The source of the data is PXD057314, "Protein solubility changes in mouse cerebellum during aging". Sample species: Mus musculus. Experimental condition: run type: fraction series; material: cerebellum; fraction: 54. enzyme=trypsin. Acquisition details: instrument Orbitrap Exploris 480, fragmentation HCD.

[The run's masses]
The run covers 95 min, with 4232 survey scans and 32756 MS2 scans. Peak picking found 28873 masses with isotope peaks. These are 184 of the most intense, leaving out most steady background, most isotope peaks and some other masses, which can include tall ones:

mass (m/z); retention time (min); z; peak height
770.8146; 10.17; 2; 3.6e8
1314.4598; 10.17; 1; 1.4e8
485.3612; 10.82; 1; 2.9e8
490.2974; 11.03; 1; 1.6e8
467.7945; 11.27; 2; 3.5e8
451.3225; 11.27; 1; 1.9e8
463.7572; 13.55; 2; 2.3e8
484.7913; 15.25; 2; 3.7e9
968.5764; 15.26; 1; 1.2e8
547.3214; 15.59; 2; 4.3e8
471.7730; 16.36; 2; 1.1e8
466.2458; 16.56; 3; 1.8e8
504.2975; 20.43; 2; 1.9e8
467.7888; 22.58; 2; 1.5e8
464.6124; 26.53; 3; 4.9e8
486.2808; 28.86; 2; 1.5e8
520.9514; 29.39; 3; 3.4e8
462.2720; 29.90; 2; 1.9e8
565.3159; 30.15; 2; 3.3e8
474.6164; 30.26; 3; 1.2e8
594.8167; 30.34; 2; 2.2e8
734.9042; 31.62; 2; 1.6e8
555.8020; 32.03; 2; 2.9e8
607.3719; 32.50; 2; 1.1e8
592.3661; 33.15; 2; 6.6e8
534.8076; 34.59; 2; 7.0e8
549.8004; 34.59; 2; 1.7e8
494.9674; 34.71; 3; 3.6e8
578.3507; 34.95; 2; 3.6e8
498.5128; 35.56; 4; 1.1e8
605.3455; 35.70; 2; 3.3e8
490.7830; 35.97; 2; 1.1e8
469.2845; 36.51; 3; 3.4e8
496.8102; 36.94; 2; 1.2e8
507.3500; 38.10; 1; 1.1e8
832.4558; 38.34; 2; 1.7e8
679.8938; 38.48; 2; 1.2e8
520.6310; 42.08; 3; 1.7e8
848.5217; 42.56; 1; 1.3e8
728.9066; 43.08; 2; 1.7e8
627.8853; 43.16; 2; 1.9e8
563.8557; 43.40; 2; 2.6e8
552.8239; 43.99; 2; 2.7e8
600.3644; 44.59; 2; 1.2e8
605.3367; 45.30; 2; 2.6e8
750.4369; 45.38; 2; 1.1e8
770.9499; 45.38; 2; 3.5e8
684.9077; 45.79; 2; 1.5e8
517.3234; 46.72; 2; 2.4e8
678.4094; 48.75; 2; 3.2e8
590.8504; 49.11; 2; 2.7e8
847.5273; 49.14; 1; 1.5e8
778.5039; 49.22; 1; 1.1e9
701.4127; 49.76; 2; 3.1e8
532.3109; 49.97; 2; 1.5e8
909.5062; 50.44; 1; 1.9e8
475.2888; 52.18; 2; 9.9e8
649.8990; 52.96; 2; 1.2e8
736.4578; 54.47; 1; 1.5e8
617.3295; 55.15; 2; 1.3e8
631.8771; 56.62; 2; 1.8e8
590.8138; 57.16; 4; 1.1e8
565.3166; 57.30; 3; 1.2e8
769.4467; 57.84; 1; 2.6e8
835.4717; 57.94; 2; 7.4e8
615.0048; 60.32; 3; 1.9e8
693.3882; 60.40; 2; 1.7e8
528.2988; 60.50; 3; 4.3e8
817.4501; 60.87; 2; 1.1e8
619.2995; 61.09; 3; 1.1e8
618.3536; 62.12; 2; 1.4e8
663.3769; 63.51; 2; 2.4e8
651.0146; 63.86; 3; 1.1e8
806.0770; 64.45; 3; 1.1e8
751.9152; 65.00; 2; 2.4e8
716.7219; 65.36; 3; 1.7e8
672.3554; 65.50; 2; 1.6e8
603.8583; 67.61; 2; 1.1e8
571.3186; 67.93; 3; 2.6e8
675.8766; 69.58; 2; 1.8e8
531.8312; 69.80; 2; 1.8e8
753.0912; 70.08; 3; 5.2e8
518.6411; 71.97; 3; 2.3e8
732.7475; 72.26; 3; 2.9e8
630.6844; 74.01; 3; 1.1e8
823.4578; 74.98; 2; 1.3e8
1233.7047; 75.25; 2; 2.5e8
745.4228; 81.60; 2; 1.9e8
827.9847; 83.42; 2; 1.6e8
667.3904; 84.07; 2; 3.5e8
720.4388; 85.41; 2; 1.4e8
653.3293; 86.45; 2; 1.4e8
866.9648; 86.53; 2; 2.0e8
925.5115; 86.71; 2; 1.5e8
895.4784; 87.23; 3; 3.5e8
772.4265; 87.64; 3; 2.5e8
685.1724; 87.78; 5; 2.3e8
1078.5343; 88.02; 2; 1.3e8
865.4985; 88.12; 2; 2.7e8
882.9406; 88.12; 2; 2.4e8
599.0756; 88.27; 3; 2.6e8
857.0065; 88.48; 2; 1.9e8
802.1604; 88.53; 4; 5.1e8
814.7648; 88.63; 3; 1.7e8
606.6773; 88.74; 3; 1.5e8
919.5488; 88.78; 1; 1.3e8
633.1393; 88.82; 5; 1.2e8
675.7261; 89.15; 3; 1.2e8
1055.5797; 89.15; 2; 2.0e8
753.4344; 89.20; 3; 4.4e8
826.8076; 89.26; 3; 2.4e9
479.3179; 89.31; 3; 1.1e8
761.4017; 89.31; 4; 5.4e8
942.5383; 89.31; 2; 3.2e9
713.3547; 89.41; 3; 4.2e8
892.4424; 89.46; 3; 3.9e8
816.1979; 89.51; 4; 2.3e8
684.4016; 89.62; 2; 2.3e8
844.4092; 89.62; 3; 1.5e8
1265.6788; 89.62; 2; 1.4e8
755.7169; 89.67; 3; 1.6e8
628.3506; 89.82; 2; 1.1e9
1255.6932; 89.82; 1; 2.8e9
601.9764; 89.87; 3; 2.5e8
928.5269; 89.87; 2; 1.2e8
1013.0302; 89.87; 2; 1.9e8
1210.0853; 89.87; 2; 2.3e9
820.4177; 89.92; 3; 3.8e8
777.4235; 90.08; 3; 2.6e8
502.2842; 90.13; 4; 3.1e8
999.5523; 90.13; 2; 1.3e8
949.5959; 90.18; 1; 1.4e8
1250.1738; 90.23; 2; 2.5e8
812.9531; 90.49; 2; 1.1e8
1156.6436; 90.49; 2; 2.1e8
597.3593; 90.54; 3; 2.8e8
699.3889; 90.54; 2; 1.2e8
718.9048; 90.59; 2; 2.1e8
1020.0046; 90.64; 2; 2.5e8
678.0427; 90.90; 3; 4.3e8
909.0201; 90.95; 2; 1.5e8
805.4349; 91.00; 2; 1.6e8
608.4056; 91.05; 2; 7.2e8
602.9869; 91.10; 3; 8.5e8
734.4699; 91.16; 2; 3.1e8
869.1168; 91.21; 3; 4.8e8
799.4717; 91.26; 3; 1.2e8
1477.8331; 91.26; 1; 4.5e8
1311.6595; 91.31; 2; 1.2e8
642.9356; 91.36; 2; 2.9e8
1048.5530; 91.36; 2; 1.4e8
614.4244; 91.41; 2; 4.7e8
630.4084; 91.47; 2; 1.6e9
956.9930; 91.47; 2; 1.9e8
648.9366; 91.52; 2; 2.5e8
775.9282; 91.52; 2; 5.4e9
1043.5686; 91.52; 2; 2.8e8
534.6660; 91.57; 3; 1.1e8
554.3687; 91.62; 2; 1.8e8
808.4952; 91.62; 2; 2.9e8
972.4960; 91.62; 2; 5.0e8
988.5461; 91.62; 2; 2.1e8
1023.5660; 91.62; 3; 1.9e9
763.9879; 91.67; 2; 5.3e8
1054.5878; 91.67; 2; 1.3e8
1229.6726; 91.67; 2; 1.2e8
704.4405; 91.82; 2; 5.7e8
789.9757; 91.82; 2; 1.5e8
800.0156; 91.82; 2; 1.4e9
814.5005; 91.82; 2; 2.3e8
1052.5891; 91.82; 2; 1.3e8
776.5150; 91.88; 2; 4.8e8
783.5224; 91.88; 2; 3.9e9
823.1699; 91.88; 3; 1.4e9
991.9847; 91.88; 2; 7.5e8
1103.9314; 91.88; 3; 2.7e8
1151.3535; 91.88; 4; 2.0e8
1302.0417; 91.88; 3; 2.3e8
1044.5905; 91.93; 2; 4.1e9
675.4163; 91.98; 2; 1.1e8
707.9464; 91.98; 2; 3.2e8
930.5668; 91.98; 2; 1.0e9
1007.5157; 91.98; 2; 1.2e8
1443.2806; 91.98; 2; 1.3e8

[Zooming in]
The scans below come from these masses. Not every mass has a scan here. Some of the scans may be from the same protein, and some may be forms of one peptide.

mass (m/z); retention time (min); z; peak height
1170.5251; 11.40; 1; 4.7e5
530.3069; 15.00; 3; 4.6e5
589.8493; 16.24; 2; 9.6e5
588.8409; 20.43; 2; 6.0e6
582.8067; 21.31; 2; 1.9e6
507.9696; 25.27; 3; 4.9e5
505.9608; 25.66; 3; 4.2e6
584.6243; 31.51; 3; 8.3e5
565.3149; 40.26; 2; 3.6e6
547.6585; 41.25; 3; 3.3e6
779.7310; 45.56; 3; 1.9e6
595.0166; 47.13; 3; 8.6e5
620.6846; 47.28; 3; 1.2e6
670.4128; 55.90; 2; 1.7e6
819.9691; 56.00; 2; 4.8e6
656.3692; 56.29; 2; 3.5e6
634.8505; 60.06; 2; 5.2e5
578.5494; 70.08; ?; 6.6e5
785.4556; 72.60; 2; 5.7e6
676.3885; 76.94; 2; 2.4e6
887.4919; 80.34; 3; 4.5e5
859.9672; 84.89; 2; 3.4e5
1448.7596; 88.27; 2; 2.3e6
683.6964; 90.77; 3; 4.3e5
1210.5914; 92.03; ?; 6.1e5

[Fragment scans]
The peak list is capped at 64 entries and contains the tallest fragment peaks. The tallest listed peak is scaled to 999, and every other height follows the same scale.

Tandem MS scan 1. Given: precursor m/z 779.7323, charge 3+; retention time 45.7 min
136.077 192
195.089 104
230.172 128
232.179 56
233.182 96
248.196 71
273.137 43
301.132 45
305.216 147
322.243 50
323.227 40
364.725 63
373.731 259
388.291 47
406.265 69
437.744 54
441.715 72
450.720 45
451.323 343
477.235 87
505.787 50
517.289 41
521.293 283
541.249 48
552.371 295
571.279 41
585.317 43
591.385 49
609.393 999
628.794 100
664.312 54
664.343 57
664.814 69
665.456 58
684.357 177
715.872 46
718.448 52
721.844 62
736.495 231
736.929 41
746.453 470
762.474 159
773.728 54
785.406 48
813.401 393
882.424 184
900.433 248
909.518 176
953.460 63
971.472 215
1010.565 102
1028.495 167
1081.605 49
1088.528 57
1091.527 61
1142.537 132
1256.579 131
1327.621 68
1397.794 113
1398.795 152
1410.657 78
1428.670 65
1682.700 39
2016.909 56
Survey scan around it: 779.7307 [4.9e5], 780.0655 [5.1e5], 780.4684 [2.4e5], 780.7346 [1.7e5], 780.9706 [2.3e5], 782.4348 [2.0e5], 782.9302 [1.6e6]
Top candidate: [TMTpro]-TDYESAGNNATYHGTK[TMTpro] - very high, 99%
Source protein: Catenin delta-2 (Ctnnd2, O35927)
Ion assignments:
451.323  y1
552.371  y2
609.393  y3
746.453  y4
373.731  y4^2+
909.518  y5
1010.565  y6
505.787  y6^2+
1081.605  y7
406.265  b1
521.293  b2
684.357  b3
813.401  b4
900.433  b5
971.472  b6
1028.495  b7
1142.537  b8
1256.579  b9
1327.621  b10
1428.670  b11
591.385  y3-H2O
364.725  y4-H2O^2+
882.424  b5-H2O
953.460  b6-H2O
1410.657  b11-H2O
785.406  a4
773.728  precursor-H2O^3+
195.089  int HG
273.137  int YH-CO
301.132  int YH
136.077  imm(Y)
305.216  cleaved tag

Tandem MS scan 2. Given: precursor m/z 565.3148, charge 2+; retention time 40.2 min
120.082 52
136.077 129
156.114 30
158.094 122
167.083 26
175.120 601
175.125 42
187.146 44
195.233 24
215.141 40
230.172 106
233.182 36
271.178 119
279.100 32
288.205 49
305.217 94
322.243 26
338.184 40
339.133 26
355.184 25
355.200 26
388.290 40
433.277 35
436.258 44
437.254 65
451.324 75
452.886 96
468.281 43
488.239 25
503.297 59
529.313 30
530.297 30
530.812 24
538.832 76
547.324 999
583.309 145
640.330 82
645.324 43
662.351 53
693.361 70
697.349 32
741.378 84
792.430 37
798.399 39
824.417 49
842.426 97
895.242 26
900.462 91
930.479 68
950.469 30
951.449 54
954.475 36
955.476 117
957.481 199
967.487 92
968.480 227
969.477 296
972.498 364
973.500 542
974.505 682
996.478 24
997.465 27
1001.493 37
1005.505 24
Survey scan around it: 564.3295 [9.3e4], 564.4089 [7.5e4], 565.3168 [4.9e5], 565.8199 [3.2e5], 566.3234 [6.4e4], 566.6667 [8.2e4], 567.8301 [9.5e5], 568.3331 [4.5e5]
Top candidate: [TMTpro]-YDGTTLR - very high, 99%
Source protein: Dedicator of cytokinesis protein 1 (Dock1, Q8BUR4)
Ion assignments:
175.120  y1
288.205  y2
547.324  y5
662.351  y6
468.281  b1
583.309  b2
640.330  b3
741.378  b4
842.426  b5
158.094  y1-NH3
271.178  y2-NH3
529.313  y5-H2O
530.297  y5-NH3
645.324  y6-NH3
824.417  b5-H2O
136.077  imm(Y)
305.217  cleaved tag

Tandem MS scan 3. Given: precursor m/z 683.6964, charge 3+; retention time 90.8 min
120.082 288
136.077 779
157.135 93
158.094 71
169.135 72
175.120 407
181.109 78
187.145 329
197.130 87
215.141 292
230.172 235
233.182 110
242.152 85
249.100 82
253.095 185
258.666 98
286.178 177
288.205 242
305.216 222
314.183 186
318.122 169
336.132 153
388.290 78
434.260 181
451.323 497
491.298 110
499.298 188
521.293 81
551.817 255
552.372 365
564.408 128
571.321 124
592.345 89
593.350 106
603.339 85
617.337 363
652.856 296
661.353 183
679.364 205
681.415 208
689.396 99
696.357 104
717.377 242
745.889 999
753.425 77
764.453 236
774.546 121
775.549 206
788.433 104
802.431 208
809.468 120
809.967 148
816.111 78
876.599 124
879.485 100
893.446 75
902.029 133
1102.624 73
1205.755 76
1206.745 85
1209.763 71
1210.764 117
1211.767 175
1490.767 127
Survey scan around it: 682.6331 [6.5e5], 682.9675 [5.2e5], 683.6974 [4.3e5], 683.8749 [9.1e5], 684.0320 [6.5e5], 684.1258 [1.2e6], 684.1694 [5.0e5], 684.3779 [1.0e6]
Top candidate: [TMTpro]-GHQLSTLDEAFEELR - high, 90%
Source protein: Tripartite motif-containing protein 44 (Trim44, Q9QXA7)
Ion assignments:
175.120  y1
288.205  y2
893.446  y7
499.298  b2
314.183  b3^2+
158.094  y1-NH3
809.468  b5-H2O
120.082  imm(F)
305.216  cleaved tag

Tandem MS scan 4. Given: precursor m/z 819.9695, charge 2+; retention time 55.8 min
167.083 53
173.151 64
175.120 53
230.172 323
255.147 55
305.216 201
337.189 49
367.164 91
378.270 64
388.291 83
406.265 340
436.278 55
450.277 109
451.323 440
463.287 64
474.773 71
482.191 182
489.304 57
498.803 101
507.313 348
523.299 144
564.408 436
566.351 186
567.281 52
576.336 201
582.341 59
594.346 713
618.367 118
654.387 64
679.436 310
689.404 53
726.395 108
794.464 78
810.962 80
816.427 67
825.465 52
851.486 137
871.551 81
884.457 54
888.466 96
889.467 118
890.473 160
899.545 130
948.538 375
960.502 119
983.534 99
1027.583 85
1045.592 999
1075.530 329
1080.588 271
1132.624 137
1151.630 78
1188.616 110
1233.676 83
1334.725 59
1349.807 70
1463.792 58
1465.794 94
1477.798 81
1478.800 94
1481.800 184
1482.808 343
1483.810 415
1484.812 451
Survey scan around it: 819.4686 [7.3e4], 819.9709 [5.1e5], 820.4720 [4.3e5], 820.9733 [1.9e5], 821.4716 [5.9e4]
Top candidate: [TMTpro]-TTSPPGDDIK[TMTpro] - very high, 99%
Source protein: Dedicator of cytokinesis protein 1 (Dock1, Q8BUR4)
Ion assignments:
451.323  y1
564.408  y2
679.436  y3
794.464  y4
851.486  y5
948.538  y6
474.773  y6^2+
1045.592  y7
523.299  y7^2+
1132.624  y8
1233.676  y9
406.265  b1
507.313  b2
594.346  b3
960.502  b7
1075.530  b8
1188.616  b9
1027.583  y7-H2O
489.304  b2-H2O
576.336  b3-H2O
378.270  a1
566.351  a3
810.962  precursor-H2O^2+
367.164  int PPGD
482.191  int PPGDD
305.216  cleaved tag
Probably mixed in: [TMTpro]-RAPAAQPPAAAAPSAVGSPAAAPR (3+, m/z 819.80): y1 175.120, y6 582.341, y8 726.395, y9 825.465, b6 899.545, y11 983.534, y12 1080.588, y13 1151.630

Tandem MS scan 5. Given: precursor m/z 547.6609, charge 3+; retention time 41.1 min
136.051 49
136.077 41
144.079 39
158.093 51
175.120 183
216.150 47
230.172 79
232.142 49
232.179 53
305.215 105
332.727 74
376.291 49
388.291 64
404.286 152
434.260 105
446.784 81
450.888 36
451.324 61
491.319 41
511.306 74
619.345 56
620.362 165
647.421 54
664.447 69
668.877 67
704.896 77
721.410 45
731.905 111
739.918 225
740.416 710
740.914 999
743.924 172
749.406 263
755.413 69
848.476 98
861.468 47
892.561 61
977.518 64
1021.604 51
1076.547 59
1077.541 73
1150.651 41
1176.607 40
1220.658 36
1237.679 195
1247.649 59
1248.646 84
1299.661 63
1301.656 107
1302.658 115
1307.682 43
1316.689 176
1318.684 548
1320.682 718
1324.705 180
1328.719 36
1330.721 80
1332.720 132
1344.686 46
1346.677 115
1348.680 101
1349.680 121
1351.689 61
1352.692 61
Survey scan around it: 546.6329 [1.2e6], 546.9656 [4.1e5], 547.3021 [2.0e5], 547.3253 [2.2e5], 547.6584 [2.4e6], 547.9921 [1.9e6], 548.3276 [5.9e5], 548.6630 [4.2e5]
Top candidate: [TMTpro]-VSEEVEK[TMTpro]GR - high, 90%
Source protein: Protein AATF (Aatf, Q9JKX4)
Ion assignments:
175.120  y1
232.142  y2
664.447  y3
332.727  y3^2+
892.561  y5
446.784  y5^2+
1021.604  y6
511.306  y6^2+
1150.651  y7
1237.679  y8
619.345  y8^2+
404.286  b1
491.319  b2
620.362  b3
749.406  b4
848.476  b5
977.518  b6
158.093  y1-NH3
647.421  y3-NH3
1220.658  y8-NH3
376.291  a1
721.410  a4
305.215  cleaved tag

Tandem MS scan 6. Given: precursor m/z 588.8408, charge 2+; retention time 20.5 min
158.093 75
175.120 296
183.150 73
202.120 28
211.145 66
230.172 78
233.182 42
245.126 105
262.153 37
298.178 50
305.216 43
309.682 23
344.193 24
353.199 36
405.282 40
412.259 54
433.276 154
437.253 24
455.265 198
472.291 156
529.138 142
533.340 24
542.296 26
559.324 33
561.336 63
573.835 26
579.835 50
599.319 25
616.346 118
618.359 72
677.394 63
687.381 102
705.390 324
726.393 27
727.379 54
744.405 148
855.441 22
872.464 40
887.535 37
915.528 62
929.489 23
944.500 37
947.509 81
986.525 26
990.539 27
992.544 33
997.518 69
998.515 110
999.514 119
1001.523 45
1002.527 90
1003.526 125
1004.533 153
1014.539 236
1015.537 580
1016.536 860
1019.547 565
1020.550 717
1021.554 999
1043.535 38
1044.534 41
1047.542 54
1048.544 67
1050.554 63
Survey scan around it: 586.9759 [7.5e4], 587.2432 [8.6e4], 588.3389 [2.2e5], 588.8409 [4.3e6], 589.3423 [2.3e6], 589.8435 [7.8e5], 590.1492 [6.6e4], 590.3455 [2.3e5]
Top candidate: [TMTpro]-QQGSPLSR - very high, 99%
Source protein: ARF GTPase-activating protein GIT2 (Git2, Q9JLQ2)
Ion assignments:
175.120  y1
262.153  y2
472.291  y4
559.324  y5
616.346  y6
744.405  y7
433.276  b1
561.336  b2
618.359  b3
705.390  b4
915.528  b6
158.093  y1-NH3
245.126  y2-NH3
455.265  y4-NH3
542.296  y5-NH3
599.319  y6-NH3
726.393  y7-H2O
727.379  y7-NH3
687.381  b4-H2O
405.282  a1
533.340  a2
677.394  a4
887.535  a6
579.835  precursor-H2O^2+
298.178  int SPL
305.216  cleaved tag

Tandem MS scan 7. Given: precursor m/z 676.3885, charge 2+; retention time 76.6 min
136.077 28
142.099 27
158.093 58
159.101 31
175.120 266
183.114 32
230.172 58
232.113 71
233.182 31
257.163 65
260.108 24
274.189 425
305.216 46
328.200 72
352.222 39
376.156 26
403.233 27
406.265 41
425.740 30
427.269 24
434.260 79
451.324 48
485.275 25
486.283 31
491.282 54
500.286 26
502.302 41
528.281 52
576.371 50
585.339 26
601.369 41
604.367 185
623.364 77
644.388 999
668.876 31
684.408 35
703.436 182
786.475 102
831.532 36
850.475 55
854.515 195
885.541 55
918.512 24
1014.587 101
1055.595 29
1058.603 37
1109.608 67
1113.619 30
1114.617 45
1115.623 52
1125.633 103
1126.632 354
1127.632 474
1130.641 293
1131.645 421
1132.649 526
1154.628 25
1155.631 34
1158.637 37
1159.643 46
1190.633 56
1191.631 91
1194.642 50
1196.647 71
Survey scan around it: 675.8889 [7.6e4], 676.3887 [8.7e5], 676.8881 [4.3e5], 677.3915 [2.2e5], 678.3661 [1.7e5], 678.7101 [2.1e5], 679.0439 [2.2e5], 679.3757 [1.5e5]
Top candidate: [TMTpro]-EGLVM[Oxidation]VEVR - very high, 99%
Source protein: Staphylococcal nuclease domain-containing protein 1 (Snd1, Q78PY7)
Ion assignments:
175.120  y1
274.189  y2
403.233  y3
502.302  y4
918.512  y8
434.260  b1
491.282  b2
604.367  b3
703.436  b4
850.475  b5
158.093  y1-NH3
257.163  y2-NH3
485.275  y4-NH3
585.339  y5-CH4SO
684.408  y6-CH4SO
854.515  y8-CH4SO
786.475  b5-CH4SO
885.541  b6-CH4SO
1014.587  b7-CH4SO
1159.643  b8-H2O
406.265  a1
576.371  a3
644.388  precursor-CH4SO^2+
376.156  int M[Oxidation]VE
305.216  cleaved tag

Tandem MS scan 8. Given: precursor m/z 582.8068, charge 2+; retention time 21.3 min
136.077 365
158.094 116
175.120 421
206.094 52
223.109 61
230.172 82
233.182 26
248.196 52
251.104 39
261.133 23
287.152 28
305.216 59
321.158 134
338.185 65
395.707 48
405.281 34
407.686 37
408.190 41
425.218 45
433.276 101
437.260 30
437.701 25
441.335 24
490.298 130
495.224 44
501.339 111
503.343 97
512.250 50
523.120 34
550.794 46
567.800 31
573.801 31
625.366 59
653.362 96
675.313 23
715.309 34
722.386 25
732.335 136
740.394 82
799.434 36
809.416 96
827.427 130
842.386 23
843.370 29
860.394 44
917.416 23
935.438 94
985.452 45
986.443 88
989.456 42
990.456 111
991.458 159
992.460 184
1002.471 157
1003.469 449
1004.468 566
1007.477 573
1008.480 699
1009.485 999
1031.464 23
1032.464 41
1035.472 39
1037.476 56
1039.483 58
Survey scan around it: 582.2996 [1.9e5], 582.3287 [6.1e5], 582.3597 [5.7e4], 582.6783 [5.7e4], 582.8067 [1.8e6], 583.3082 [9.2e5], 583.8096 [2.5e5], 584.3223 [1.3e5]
Top candidate: [TMTpro]-QGYSSYR - very high, 99%
Source protein: Constitutive coactivator of peroxisome proliferator-activated receptor gamma (Fam120b, Q6RI63)
Ion assignments:
175.120  y1
338.185  y2
425.218  y3
512.250  y4
675.313  y5
732.335  y6
433.276  b1
490.298  b2
653.362  b3
740.394  b4
827.427  b5
158.094  y1-NH3
321.158  y2-NH3
408.190  y3-NH3
495.224  y4-NH3
715.309  y6-NH3
722.386  b4-H2O
809.416  b5-H2O
405.281  a1
625.366  a3
799.434  a5
573.801  precursor-H2O^2+
136.077  imm(Y)
305.216  cleaved tag

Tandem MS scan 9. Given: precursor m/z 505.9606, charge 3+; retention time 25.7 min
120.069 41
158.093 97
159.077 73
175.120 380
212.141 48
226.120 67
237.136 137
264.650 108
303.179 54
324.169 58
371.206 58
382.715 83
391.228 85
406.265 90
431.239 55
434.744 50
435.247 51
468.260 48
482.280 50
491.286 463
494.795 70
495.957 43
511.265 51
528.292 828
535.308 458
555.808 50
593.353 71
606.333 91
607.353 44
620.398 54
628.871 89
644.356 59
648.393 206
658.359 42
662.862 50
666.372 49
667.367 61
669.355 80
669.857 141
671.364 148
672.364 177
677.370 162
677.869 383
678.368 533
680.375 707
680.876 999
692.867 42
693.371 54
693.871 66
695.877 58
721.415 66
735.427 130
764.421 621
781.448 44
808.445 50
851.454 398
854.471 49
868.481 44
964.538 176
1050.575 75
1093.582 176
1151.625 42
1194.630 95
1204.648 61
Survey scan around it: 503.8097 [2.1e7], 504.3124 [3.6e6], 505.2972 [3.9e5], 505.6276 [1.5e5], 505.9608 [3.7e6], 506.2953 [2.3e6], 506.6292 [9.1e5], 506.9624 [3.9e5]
Top candidate: [TMTpro]-TELSPRPGAAGR - very high, 99%
Source protein: Translation initiation factor eIF2B subunit delta (Eif2b4, Q61749)
Ion assignments:
175.120  y1
303.179  y3
431.239  y5
528.292  y6
264.650  y6^2+
781.448  y8
391.228  y8^2+
868.481  y9
434.744  y9^2+
491.286  y10^2+
555.808  y11^2+
406.265  b1
535.308  b2
648.393  b3
735.427  b4
494.795  b6^2+
607.353  b9^2+
158.093  y1-NH3
511.265  y6-NH3
667.367  y7-NH3
764.421  y8-NH3
382.715  y8-NH3^2+
851.454  y9-NH3
964.538  y10-NH3
482.280  y10-H2O^2+
1093.582  y11-NH3
662.862  b11-NH3^2+
620.398  a3
226.120  int PGA
435.247  y9^2+ iso1

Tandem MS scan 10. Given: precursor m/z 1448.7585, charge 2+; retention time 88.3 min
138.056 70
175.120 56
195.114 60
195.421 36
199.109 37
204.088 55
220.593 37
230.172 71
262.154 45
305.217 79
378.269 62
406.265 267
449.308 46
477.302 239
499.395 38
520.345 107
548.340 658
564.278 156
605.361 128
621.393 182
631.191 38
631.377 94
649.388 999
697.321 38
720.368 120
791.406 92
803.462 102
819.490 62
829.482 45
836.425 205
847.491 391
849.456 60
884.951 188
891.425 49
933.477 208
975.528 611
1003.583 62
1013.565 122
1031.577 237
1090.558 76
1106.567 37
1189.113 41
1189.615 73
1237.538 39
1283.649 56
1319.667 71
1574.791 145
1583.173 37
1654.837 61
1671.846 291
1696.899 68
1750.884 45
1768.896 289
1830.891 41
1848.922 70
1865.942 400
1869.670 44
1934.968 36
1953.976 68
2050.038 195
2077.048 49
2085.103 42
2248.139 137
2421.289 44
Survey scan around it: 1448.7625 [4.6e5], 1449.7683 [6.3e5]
Top candidate: [TMTpro]-TAATPTPSPPPPGTTQDALAGVGSTGSR - very high, 99%
Source protein: Multiple C2 and transmembrane domain-containing protein 1 (Mctp1, E9PV86)
Ion assignments:
175.120  y1
262.154  y2
564.278  y6
720.368  y8
791.406  y9
975.528  y11
1090.558  y12
1319.667  y14
1574.791  y17
1671.846  y18
836.425  y18^2+
1768.896  y19
884.951  y19^2+
1865.942  y20
933.477  y20^2+
2050.038  y22
2248.139  y24
406.265  b1
477.302  b2
548.340  b3
649.388  b4
847.491  b6
1031.577  b8
1750.884  y19-H2O
1848.922  y20-NH3
1934.968  y21-H2O
631.377  b4-H2O
829.482  b6-H2O
1013.565  b8-H2O
378.269  a1
449.308  a2
520.345  a3
621.393  a4
819.490  a6
1003.583  a8
195.114  int PP
199.109  int TP
305.217  cleaved tag

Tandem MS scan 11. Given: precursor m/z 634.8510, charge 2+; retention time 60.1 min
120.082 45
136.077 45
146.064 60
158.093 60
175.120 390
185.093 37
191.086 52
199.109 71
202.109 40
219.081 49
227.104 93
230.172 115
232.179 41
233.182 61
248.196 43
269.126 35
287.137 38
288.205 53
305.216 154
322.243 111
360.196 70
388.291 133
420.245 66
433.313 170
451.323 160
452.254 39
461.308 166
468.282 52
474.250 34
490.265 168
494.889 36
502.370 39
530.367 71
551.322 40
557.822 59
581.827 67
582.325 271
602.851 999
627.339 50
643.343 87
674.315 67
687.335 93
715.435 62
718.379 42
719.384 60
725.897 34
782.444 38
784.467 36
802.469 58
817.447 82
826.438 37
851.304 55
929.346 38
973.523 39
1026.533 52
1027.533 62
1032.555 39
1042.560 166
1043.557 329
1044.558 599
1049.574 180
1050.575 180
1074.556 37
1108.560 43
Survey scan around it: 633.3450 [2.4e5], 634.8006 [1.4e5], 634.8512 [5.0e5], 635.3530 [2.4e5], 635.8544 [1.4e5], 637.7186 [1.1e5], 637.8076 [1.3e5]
Top candidate: [TMTpro]-M[Oxidation]VVESVER - high, 90%
Source protein: NGFI-A-binding protein 2 (Nab2, Q61127)
Ion assignments:
175.120  y1
490.265  y4
718.379  y6
817.447  y7
452.254  b1
551.322  b2
158.093  y1-NH3
287.137  y2-NH3
715.435  b4-CH4SO
802.469  b5-CH4SO
602.851  precursor-CH4SO^2+
305.216  cleaved tag

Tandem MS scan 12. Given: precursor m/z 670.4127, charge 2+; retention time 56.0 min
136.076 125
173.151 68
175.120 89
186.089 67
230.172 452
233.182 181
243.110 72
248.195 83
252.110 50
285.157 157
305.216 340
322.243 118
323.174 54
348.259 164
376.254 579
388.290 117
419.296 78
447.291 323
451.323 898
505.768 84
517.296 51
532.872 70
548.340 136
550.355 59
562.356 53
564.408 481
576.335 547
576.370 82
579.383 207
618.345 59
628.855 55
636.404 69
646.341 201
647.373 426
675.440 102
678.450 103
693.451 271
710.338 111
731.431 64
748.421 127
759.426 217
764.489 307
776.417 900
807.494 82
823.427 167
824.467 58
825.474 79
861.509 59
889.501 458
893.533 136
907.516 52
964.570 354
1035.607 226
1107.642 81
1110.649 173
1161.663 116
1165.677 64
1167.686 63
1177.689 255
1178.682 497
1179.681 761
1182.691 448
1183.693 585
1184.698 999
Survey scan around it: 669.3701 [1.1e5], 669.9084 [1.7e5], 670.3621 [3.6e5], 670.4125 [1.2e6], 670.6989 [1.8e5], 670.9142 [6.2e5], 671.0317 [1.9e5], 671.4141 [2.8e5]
Top candidate: [TMTpro]-AAEAELK[TMTpro] - very high, 99%
Source protein: Intraflagellar transport protein 56 (Ift56, Q8BS45)
Ion assignments:
451.323  y1
564.408  y2
693.451  y3
764.489  y4
893.533  y5
964.570  y6
376.254  b1
447.291  b2
576.335  b3
647.373  b4
776.417  b5
889.501  b6
675.440  y3-H2O
348.259  a1
419.296  a2
548.340  a3
748.421  a5
861.509  a6
305.216  cleaved tag

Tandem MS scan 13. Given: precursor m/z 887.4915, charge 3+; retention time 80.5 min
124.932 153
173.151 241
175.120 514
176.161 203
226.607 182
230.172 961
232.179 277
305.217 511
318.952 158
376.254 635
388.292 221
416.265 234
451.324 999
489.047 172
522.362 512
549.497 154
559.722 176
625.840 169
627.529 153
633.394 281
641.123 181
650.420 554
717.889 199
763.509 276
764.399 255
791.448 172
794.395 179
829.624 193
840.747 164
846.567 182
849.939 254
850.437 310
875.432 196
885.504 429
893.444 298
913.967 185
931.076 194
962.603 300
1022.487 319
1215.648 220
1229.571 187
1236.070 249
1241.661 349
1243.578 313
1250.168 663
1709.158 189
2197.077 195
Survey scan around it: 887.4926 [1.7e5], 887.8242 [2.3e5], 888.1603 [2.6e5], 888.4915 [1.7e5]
Top candidate: [TMTpro]-AMQEEEEK[TMTpro]DQALQAK[TMTpro] - very high, 99%
Source protein: Probable splicing factor YJU2B (Yju2b, Q9D516)
Ion assignments:
451.324  y1
522.362  y2
650.420  y3
763.509  y4
962.603  y6
376.254  b1
764.399  b4
893.444  b5
1022.487  b6
849.939  b9^2+
913.967  b10^2+
633.394  y3-NH3
875.432  b5-H2O
305.217  cleaved tag
850.437  b9^2+ iso1

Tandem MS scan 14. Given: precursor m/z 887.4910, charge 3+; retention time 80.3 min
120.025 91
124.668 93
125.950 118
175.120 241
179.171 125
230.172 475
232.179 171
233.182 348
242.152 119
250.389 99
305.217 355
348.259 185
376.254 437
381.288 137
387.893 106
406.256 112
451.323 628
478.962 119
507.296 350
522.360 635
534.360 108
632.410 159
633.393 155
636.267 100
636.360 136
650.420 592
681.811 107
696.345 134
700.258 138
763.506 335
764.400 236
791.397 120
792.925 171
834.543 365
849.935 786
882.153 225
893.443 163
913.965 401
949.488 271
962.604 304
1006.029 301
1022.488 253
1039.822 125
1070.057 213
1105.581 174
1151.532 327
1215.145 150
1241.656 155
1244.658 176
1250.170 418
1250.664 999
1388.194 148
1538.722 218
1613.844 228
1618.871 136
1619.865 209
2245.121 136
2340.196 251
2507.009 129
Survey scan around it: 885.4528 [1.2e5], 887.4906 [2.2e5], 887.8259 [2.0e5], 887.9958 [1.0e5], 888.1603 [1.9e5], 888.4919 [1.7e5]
The same precursor as scan 13 and at about the same time. Shared peaks include that scan's b6, b9^2+, b10^2+, y1, y2, y3, y4 and y6.
Top candidate: [TMTpro]-AMQEEEEK[TMTpro]DQALQAK[TMTpro] - very high, 99%
Source protein: Probable splicing factor YJU2B (Yju2b, Q9D516)
Ion assignments:
451.323  y1
522.360  y2
650.420  y3
763.506  y4
834.543  y5
962.604  y6
376.254  b1
507.296  b2
764.400  b4
893.443  b5
1022.488  b6
1151.532  b7
849.935  b9^2+
913.965  b10^2+
949.488  b11^2+
1006.029  b12^2+
1070.057  b13^2+
1105.581  b14^2+
632.410  y3-H2O
633.393  y3-NH3
348.259  a1
242.152  int LQ
305.217  cleaved tag

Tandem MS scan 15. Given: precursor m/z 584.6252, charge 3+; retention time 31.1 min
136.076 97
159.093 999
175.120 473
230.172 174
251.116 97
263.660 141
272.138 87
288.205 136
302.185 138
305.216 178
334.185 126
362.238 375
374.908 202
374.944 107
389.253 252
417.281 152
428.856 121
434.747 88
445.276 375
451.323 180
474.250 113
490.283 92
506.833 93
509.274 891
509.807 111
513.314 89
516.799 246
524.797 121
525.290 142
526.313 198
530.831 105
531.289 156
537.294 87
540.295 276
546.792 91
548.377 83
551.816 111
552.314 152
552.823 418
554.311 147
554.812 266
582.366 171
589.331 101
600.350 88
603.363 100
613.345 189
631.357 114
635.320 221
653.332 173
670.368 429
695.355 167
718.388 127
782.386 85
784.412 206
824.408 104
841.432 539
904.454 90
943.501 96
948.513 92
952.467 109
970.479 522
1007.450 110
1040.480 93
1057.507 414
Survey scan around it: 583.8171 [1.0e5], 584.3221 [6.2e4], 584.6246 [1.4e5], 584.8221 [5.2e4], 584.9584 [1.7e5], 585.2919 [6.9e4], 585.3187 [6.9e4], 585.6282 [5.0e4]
Top candidate: [TMTpro]-GM[Oxidation]WSEGNGSHTIR - very high, 99%
Source protein: Staphylococcal nuclease domain-containing protein 1 (Snd1, Q78PY7)
Ion assignments:
175.120  y1
288.205  y2
389.253  y3
526.313  y4
263.660  y4^2+
613.345  y5
670.368  y6
784.412  y7
841.432  y8
970.479  y9
1057.507  y10
362.238  b1
509.274  b2
695.355  b3
782.386  b4
824.408  y8-NH3
952.467  y9-H2O
1040.480  y10-NH3
445.276  b2-CH4SO
631.357  b3-CH4SO
718.388  b4-CH4SO
904.454  b6-CH4SO
159.093  imm(W)
305.216  cleaved tag

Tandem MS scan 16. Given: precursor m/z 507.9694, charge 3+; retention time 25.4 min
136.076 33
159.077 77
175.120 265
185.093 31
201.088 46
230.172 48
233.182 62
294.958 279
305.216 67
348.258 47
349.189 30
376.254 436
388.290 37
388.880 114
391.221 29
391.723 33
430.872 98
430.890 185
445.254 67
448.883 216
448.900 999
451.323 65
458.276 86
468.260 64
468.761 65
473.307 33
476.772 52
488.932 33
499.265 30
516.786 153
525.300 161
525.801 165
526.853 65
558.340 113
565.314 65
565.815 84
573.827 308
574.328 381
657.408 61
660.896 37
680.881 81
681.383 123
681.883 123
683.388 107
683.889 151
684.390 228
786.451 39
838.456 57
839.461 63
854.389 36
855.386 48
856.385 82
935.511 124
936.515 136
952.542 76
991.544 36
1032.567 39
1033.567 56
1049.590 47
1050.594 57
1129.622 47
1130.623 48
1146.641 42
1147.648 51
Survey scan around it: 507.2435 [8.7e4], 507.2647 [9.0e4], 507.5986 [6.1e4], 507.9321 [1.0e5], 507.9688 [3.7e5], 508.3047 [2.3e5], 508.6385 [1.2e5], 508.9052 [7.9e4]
Top candidate: [TMTpro]-APPPGPSRPSVR - high, 90%
Source protein: Splicing regulator ARVCF (Arvcf, P98203)
Ion assignments:
175.120  y1
458.276  y4
952.542  y9
476.772  y9^2+
1049.590  y10
525.300  y10^2+
1146.641  y11
573.827  y11^2+
376.254  b1
473.307  b2
391.221  y7-NH3^2+
838.456  y8-NH3
935.511  y9-NH3
468.260  y9-NH3^2+
1032.567  y10-NH3
516.786  y10-NH3^2+
1129.622  y11-NH3
565.314  y11-NH3^2+
348.258  a1
349.189  int PPPG
305.216  cleaved tag
468.761  y9-NH3^2+ iso1
525.801  y10^2+ iso1
565.815  y11-NH3^2+ iso1
574.328  y11^2+ iso1
936.515  y9-NH3 iso1
1050.594  y10 iso1
1130.623  y11-NH3 iso1
1147.648  y11 iso1

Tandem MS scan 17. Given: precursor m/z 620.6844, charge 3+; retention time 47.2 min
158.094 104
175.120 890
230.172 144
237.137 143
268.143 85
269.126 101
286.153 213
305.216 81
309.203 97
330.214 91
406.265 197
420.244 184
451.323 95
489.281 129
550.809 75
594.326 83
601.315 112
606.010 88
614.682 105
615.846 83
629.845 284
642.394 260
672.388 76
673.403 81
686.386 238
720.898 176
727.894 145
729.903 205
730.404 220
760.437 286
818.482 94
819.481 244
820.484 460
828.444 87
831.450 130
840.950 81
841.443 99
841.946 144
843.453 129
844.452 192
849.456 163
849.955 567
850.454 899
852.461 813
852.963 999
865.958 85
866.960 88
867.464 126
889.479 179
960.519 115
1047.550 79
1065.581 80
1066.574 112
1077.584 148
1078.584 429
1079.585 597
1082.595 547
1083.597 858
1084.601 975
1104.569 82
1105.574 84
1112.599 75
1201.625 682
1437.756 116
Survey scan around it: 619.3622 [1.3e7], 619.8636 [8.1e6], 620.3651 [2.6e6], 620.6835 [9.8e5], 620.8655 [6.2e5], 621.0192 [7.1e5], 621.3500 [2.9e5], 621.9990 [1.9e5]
Top candidate: [TMTpro]-TPRPGSAESALSVQR - very high, 99%
Source protein: Palmitoyltransferase ZDHHC8 (Zdhhc8, Q5Y5T5)
Ion assignments:
175.120  y1
489.281  y4
673.403  y6
760.437  y7
889.479  y8
960.519  y9
1047.550  y10
1104.569  y11
1201.625  y12
601.315  y12^2+
727.894  y14^2+
406.265  b1
330.214  b3^2+
550.809  b8^2+
594.326  b9^2+
629.845  b10^2+
686.386  b11^2+
729.903  b12^2+
158.094  y1-NH3
286.153  y2-NH3
1437.756  y14-NH3
642.394  b3-NH3
1082.595  b8-H2O
720.898  b12-H2O^2+
614.682  precursor-H2O^3+
305.216  cleaved tag
730.404  b12^2+ iso1
1105.574  y11 iso1

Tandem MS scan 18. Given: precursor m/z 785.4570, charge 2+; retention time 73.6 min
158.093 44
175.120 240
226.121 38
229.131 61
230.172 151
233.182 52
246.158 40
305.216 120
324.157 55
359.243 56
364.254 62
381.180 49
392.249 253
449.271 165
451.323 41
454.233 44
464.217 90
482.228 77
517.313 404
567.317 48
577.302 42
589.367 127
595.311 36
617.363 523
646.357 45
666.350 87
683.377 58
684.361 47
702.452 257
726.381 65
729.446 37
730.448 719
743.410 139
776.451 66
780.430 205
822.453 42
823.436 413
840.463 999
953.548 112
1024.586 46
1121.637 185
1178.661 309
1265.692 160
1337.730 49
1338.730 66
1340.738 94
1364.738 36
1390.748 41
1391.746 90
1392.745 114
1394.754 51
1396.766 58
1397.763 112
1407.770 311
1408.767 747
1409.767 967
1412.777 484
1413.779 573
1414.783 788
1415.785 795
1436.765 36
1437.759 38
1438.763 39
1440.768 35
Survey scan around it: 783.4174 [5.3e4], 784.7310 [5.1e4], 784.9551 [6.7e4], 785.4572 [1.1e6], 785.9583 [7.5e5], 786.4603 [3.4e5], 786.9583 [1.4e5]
Top candidate: [TMTpro]-SGPALPPEGTLAR - very high, 99%
Source protein: Catenin delta-2 (Ctnnd2, O35927)
Ion assignments:
175.120  y1
246.158  y2
359.243  y3
517.313  y5
646.357  y6
743.410  y7
840.463  y8
953.548  y9
1024.586  y10
1121.637  y11
1178.661  y12
392.249  b1
449.271  b2
617.363  b4
730.448  b5
158.093  y1-NH3
229.131  y2-NH3
726.381  y7-NH3
822.453  y8-H2O
823.436  y8-NH3
364.254  a1
589.367  a4
702.452  a5
776.451  precursor-H2O^2+
226.121  int GPA
324.157  int PPE
381.180  int PPEG
482.228  int PPEGT
595.311  int PPEGTL
305.216  cleaved tag

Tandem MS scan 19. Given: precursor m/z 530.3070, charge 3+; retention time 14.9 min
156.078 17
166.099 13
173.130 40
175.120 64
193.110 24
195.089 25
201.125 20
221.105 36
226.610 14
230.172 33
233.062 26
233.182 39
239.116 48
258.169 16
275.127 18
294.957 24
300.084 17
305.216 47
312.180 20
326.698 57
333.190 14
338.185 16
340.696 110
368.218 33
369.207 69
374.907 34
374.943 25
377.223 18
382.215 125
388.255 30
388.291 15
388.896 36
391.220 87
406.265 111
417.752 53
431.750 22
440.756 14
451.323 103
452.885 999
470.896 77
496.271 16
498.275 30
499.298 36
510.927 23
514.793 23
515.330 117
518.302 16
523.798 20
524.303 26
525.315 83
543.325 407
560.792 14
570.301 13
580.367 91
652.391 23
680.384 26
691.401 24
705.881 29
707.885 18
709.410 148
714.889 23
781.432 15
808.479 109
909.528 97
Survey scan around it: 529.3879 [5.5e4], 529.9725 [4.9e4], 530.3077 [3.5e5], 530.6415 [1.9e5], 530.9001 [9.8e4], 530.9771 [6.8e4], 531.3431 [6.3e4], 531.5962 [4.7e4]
Top candidate: [TMTpro]-THHTVEEK[TMTpro] - very high, 99%
Source protein: Apoptotic chromatin condensation inducer in the nucleus (Acin1, Q9JIX8)
Ion assignments:
451.323  y1
580.367  y2
709.410  y3
808.479  y4
909.528  y5
523.798  y6^2+
406.265  b1
543.325  b2
680.384  b3
340.696  b3^2+
781.432  b4
391.220  b4^2+
440.756  b5^2+
691.401  y3-H2O
514.793  y6-H2O^2+
525.315  b2-H2O
382.215  b4-H2O^2+
431.750  b5-H2O^2+
496.271  b6-H2O^2+
560.792  b7-H2O^2+
515.330  a2
652.391  a3
524.303  precursor-H2O^3+
173.130  int TV-CO
201.125  int TV
221.105  int HT-H2O
239.116  int HT
275.127  int HH
338.185  int HTV
305.216  cleaved tag

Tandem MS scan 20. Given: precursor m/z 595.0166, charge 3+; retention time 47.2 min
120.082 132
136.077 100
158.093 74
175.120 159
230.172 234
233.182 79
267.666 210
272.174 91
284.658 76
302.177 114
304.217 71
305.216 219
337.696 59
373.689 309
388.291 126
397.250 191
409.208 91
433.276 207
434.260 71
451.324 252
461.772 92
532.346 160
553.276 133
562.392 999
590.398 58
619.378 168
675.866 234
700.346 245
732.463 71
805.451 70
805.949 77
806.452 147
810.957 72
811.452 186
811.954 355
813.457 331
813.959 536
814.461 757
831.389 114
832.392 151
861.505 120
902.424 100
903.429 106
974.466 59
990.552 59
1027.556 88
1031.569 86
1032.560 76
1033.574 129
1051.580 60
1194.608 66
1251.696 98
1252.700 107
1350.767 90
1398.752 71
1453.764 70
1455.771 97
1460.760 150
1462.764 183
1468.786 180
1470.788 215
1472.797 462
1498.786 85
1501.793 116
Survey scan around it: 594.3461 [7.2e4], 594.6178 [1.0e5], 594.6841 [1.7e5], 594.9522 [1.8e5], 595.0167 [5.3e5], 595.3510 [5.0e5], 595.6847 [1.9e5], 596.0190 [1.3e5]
Top candidate: [TMTpro]-QVSIEEGERK[TMTpro] - very high, 99%
Source protein: Ras-related protein Rab-6A (Rab6a, P35279)
Ion assignments:
451.324  y1
304.217  y2^2+
397.250  y4^2+
461.772  y5^2+
1051.580  y6
1251.696  y8
1350.767  y9
433.276  b1
532.346  b2
619.378  b3
732.463  b4
861.505  b5
990.552  b6
590.398  y2-NH3
1033.574  y6-H2O
305.216  cleaved tag
1252.700  y8 iso1

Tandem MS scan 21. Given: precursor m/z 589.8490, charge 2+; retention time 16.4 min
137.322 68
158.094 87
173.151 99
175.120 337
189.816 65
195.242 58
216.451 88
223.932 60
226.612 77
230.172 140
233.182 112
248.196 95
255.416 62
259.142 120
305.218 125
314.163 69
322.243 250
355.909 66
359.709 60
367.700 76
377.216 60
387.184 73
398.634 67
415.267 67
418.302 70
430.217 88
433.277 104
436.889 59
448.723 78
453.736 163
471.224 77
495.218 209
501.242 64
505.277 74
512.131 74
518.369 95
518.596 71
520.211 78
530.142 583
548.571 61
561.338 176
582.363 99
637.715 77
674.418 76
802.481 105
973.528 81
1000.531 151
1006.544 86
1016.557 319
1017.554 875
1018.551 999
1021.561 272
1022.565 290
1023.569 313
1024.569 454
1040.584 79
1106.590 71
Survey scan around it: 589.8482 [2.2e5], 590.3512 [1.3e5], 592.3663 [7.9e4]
Top candidate: [TMTpro]-QQLQTTR - high, 90%
Source protein: Pre-mRNA-processing factor 19 (Prpf19, Q99KP6)
Ion assignments:
175.120  y1
377.216  y3
505.277  y4
433.277  b1
561.338  b2
674.418  b3
802.481  b4
158.094  y1-NH3
259.142  y2-NH3
305.218  cleaved tag

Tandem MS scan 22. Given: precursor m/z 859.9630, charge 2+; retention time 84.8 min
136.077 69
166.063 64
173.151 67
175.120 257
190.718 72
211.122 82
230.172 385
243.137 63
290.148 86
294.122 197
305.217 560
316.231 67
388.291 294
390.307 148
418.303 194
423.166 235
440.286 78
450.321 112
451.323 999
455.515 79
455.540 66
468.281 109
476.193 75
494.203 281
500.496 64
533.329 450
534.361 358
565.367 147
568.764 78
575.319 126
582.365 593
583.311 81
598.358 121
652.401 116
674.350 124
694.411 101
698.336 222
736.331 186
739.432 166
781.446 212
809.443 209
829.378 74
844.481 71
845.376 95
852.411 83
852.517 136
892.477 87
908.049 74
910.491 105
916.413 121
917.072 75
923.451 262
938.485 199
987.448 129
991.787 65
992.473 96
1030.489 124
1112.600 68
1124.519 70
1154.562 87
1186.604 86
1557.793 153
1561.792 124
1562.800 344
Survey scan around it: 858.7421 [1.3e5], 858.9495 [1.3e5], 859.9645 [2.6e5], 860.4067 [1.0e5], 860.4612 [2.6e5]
Top candidate: [TMTpro]-LDFEESENK[TMTpro] - very high, 99%
Source protein: Bromodomain-containing protein 8 (Brd8, Q8R3B7)
Ion assignments:
451.323  y1
565.367  y2
694.411  y3
781.446  y4
910.491  y5
1186.604  y7
418.303  b1
533.329  b2
809.443  b4
938.485  b5
1154.562  b7
892.477  y5-H2O
390.307  a1
652.401  a3
305.217  cleaved tag

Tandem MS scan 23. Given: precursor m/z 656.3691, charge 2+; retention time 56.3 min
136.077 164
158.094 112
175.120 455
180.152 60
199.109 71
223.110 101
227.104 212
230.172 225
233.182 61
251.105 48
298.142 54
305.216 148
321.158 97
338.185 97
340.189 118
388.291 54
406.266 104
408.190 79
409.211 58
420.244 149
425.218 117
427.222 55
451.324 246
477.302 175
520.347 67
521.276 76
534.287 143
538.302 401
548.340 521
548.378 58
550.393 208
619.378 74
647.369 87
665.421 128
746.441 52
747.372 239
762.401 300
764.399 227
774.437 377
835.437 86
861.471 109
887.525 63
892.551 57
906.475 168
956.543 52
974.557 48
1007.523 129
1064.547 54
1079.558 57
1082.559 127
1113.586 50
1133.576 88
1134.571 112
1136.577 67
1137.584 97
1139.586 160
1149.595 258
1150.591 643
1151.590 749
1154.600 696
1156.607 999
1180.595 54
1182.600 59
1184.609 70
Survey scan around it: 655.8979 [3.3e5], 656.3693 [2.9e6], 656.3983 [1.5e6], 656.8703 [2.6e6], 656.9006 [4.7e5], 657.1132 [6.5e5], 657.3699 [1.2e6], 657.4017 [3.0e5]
Top candidate: [TMTpro]-TAAPELSYR - very high, 99%
Source protein: Myogenesis-regulating glycosidase (Myorg, Q69ZQ1)
Ion assignments:
175.120  y1
338.185  y2
425.218  y3
538.302  y4
764.399  y6
835.437  y7
906.475  y8
406.266  b1
477.302  b2
548.340  b3
774.437  b5
887.525  b6
974.557  b7
158.094  y1-NH3
321.158  y2-NH3
408.190  y3-NH3
521.276  y4-NH3
747.372  y6-NH3
956.543  b7-H2O
520.347  a3
746.441  a5
647.369  precursor-H2O^2+
298.142  int APE
340.189  int PEL
427.222  int PELS
136.077  imm(Y)
305.216  cleaved tag

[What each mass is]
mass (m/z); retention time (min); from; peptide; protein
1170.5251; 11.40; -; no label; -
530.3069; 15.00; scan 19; [TMTpro]-THHTVEEK[TMTpro]; Acin1
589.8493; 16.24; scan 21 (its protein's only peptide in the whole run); [TMTpro]-QQLQTTR; Prpf19 (rests on one peptide)
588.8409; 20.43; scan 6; [TMTpro]-QQGSPLSR; Git2
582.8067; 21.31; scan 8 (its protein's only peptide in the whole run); [TMTpro]-QGYSSYR; Fam120b (rests on one peptide)
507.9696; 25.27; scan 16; [TMTpro]-APPPGPSRPSVR; Arvcf
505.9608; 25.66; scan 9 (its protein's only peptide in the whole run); [TMTpro]-TELSPRPGAAGR; Eif2b4 (rests on one peptide)
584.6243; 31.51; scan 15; [TMTpro]-GM[Oxidation]WSEGNGSHTIR; Snd1
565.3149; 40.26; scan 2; [TMTpro]-YDGTTLR; Dock1
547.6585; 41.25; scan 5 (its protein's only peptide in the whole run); [TMTpro]-VSEEVEK[TMTpro]GR; Aatf (rests on one peptide)
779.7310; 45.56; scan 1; [TMTpro]-TDYESAGNNATYHGTK[TMTpro]; Ctnnd2
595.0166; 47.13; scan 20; [TMTpro]-QVSIEEGERK[TMTpro]; Rab6a
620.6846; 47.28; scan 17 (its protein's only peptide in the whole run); [TMTpro]-TPRPGSAESALSVQR; Zdhhc8 (rests on one peptide)
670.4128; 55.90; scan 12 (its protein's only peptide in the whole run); [TMTpro]-AAEAELK[TMTpro]; Ift56 (rests on one peptide)
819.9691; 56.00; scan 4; [TMTpro]-TTSPPGDDIK[TMTpro]; Dock1
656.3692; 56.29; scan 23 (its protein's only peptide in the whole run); [TMTpro]-TAAPELSYR; Myorg (rests on one peptide)
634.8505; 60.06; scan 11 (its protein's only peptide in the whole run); [TMTpro]-M[Oxidation]VVESVER; Nab2 (rests on one peptide)
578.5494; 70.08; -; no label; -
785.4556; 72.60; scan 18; [TMTpro]-SGPALPPEGTLAR; Ctnnd2
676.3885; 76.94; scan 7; [TMTpro]-EGLVM[Oxidation]VEVR; Snd1
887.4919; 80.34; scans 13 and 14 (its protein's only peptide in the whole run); [TMTpro]-AMQEEEEK[TMTpro]DQALQAK[TMTpro]; Yju2b (rests on one peptide)
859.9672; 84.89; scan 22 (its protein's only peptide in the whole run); [TMTpro]-LDFEESENK[TMTpro]; Brd8 (rests on one peptide)
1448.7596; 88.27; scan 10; [TMTpro]-TAATPTPSPPPPGTTQDALAGVGSTGSR; Mctp1
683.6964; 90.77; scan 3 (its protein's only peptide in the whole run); [TMTpro]-GHQLSTLDEAFEELR; Trim44 (rests on one peptide)
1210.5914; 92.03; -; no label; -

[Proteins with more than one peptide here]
- Scans 1 and 18: 2 peptides of Catenin delta-2 (Ctnnd2, O35927). These scans cover residues 516-528 and 1110-1125 of its 1247 residues.
- Scans 2 and 4: 2 peptides of Dedicator of cytokinesis protein 1 (Dock1, Q8BUR4). These scans cover residues 539-545 and 1386-1395 of its 1865 residues.
- Scans 7 and 15: 2 peptides of Staphylococcal nuclease domain-containing protein 1 (Snd1, Q78PY7). These scans cover residues 162-174 and 858-866 of its 910 residues.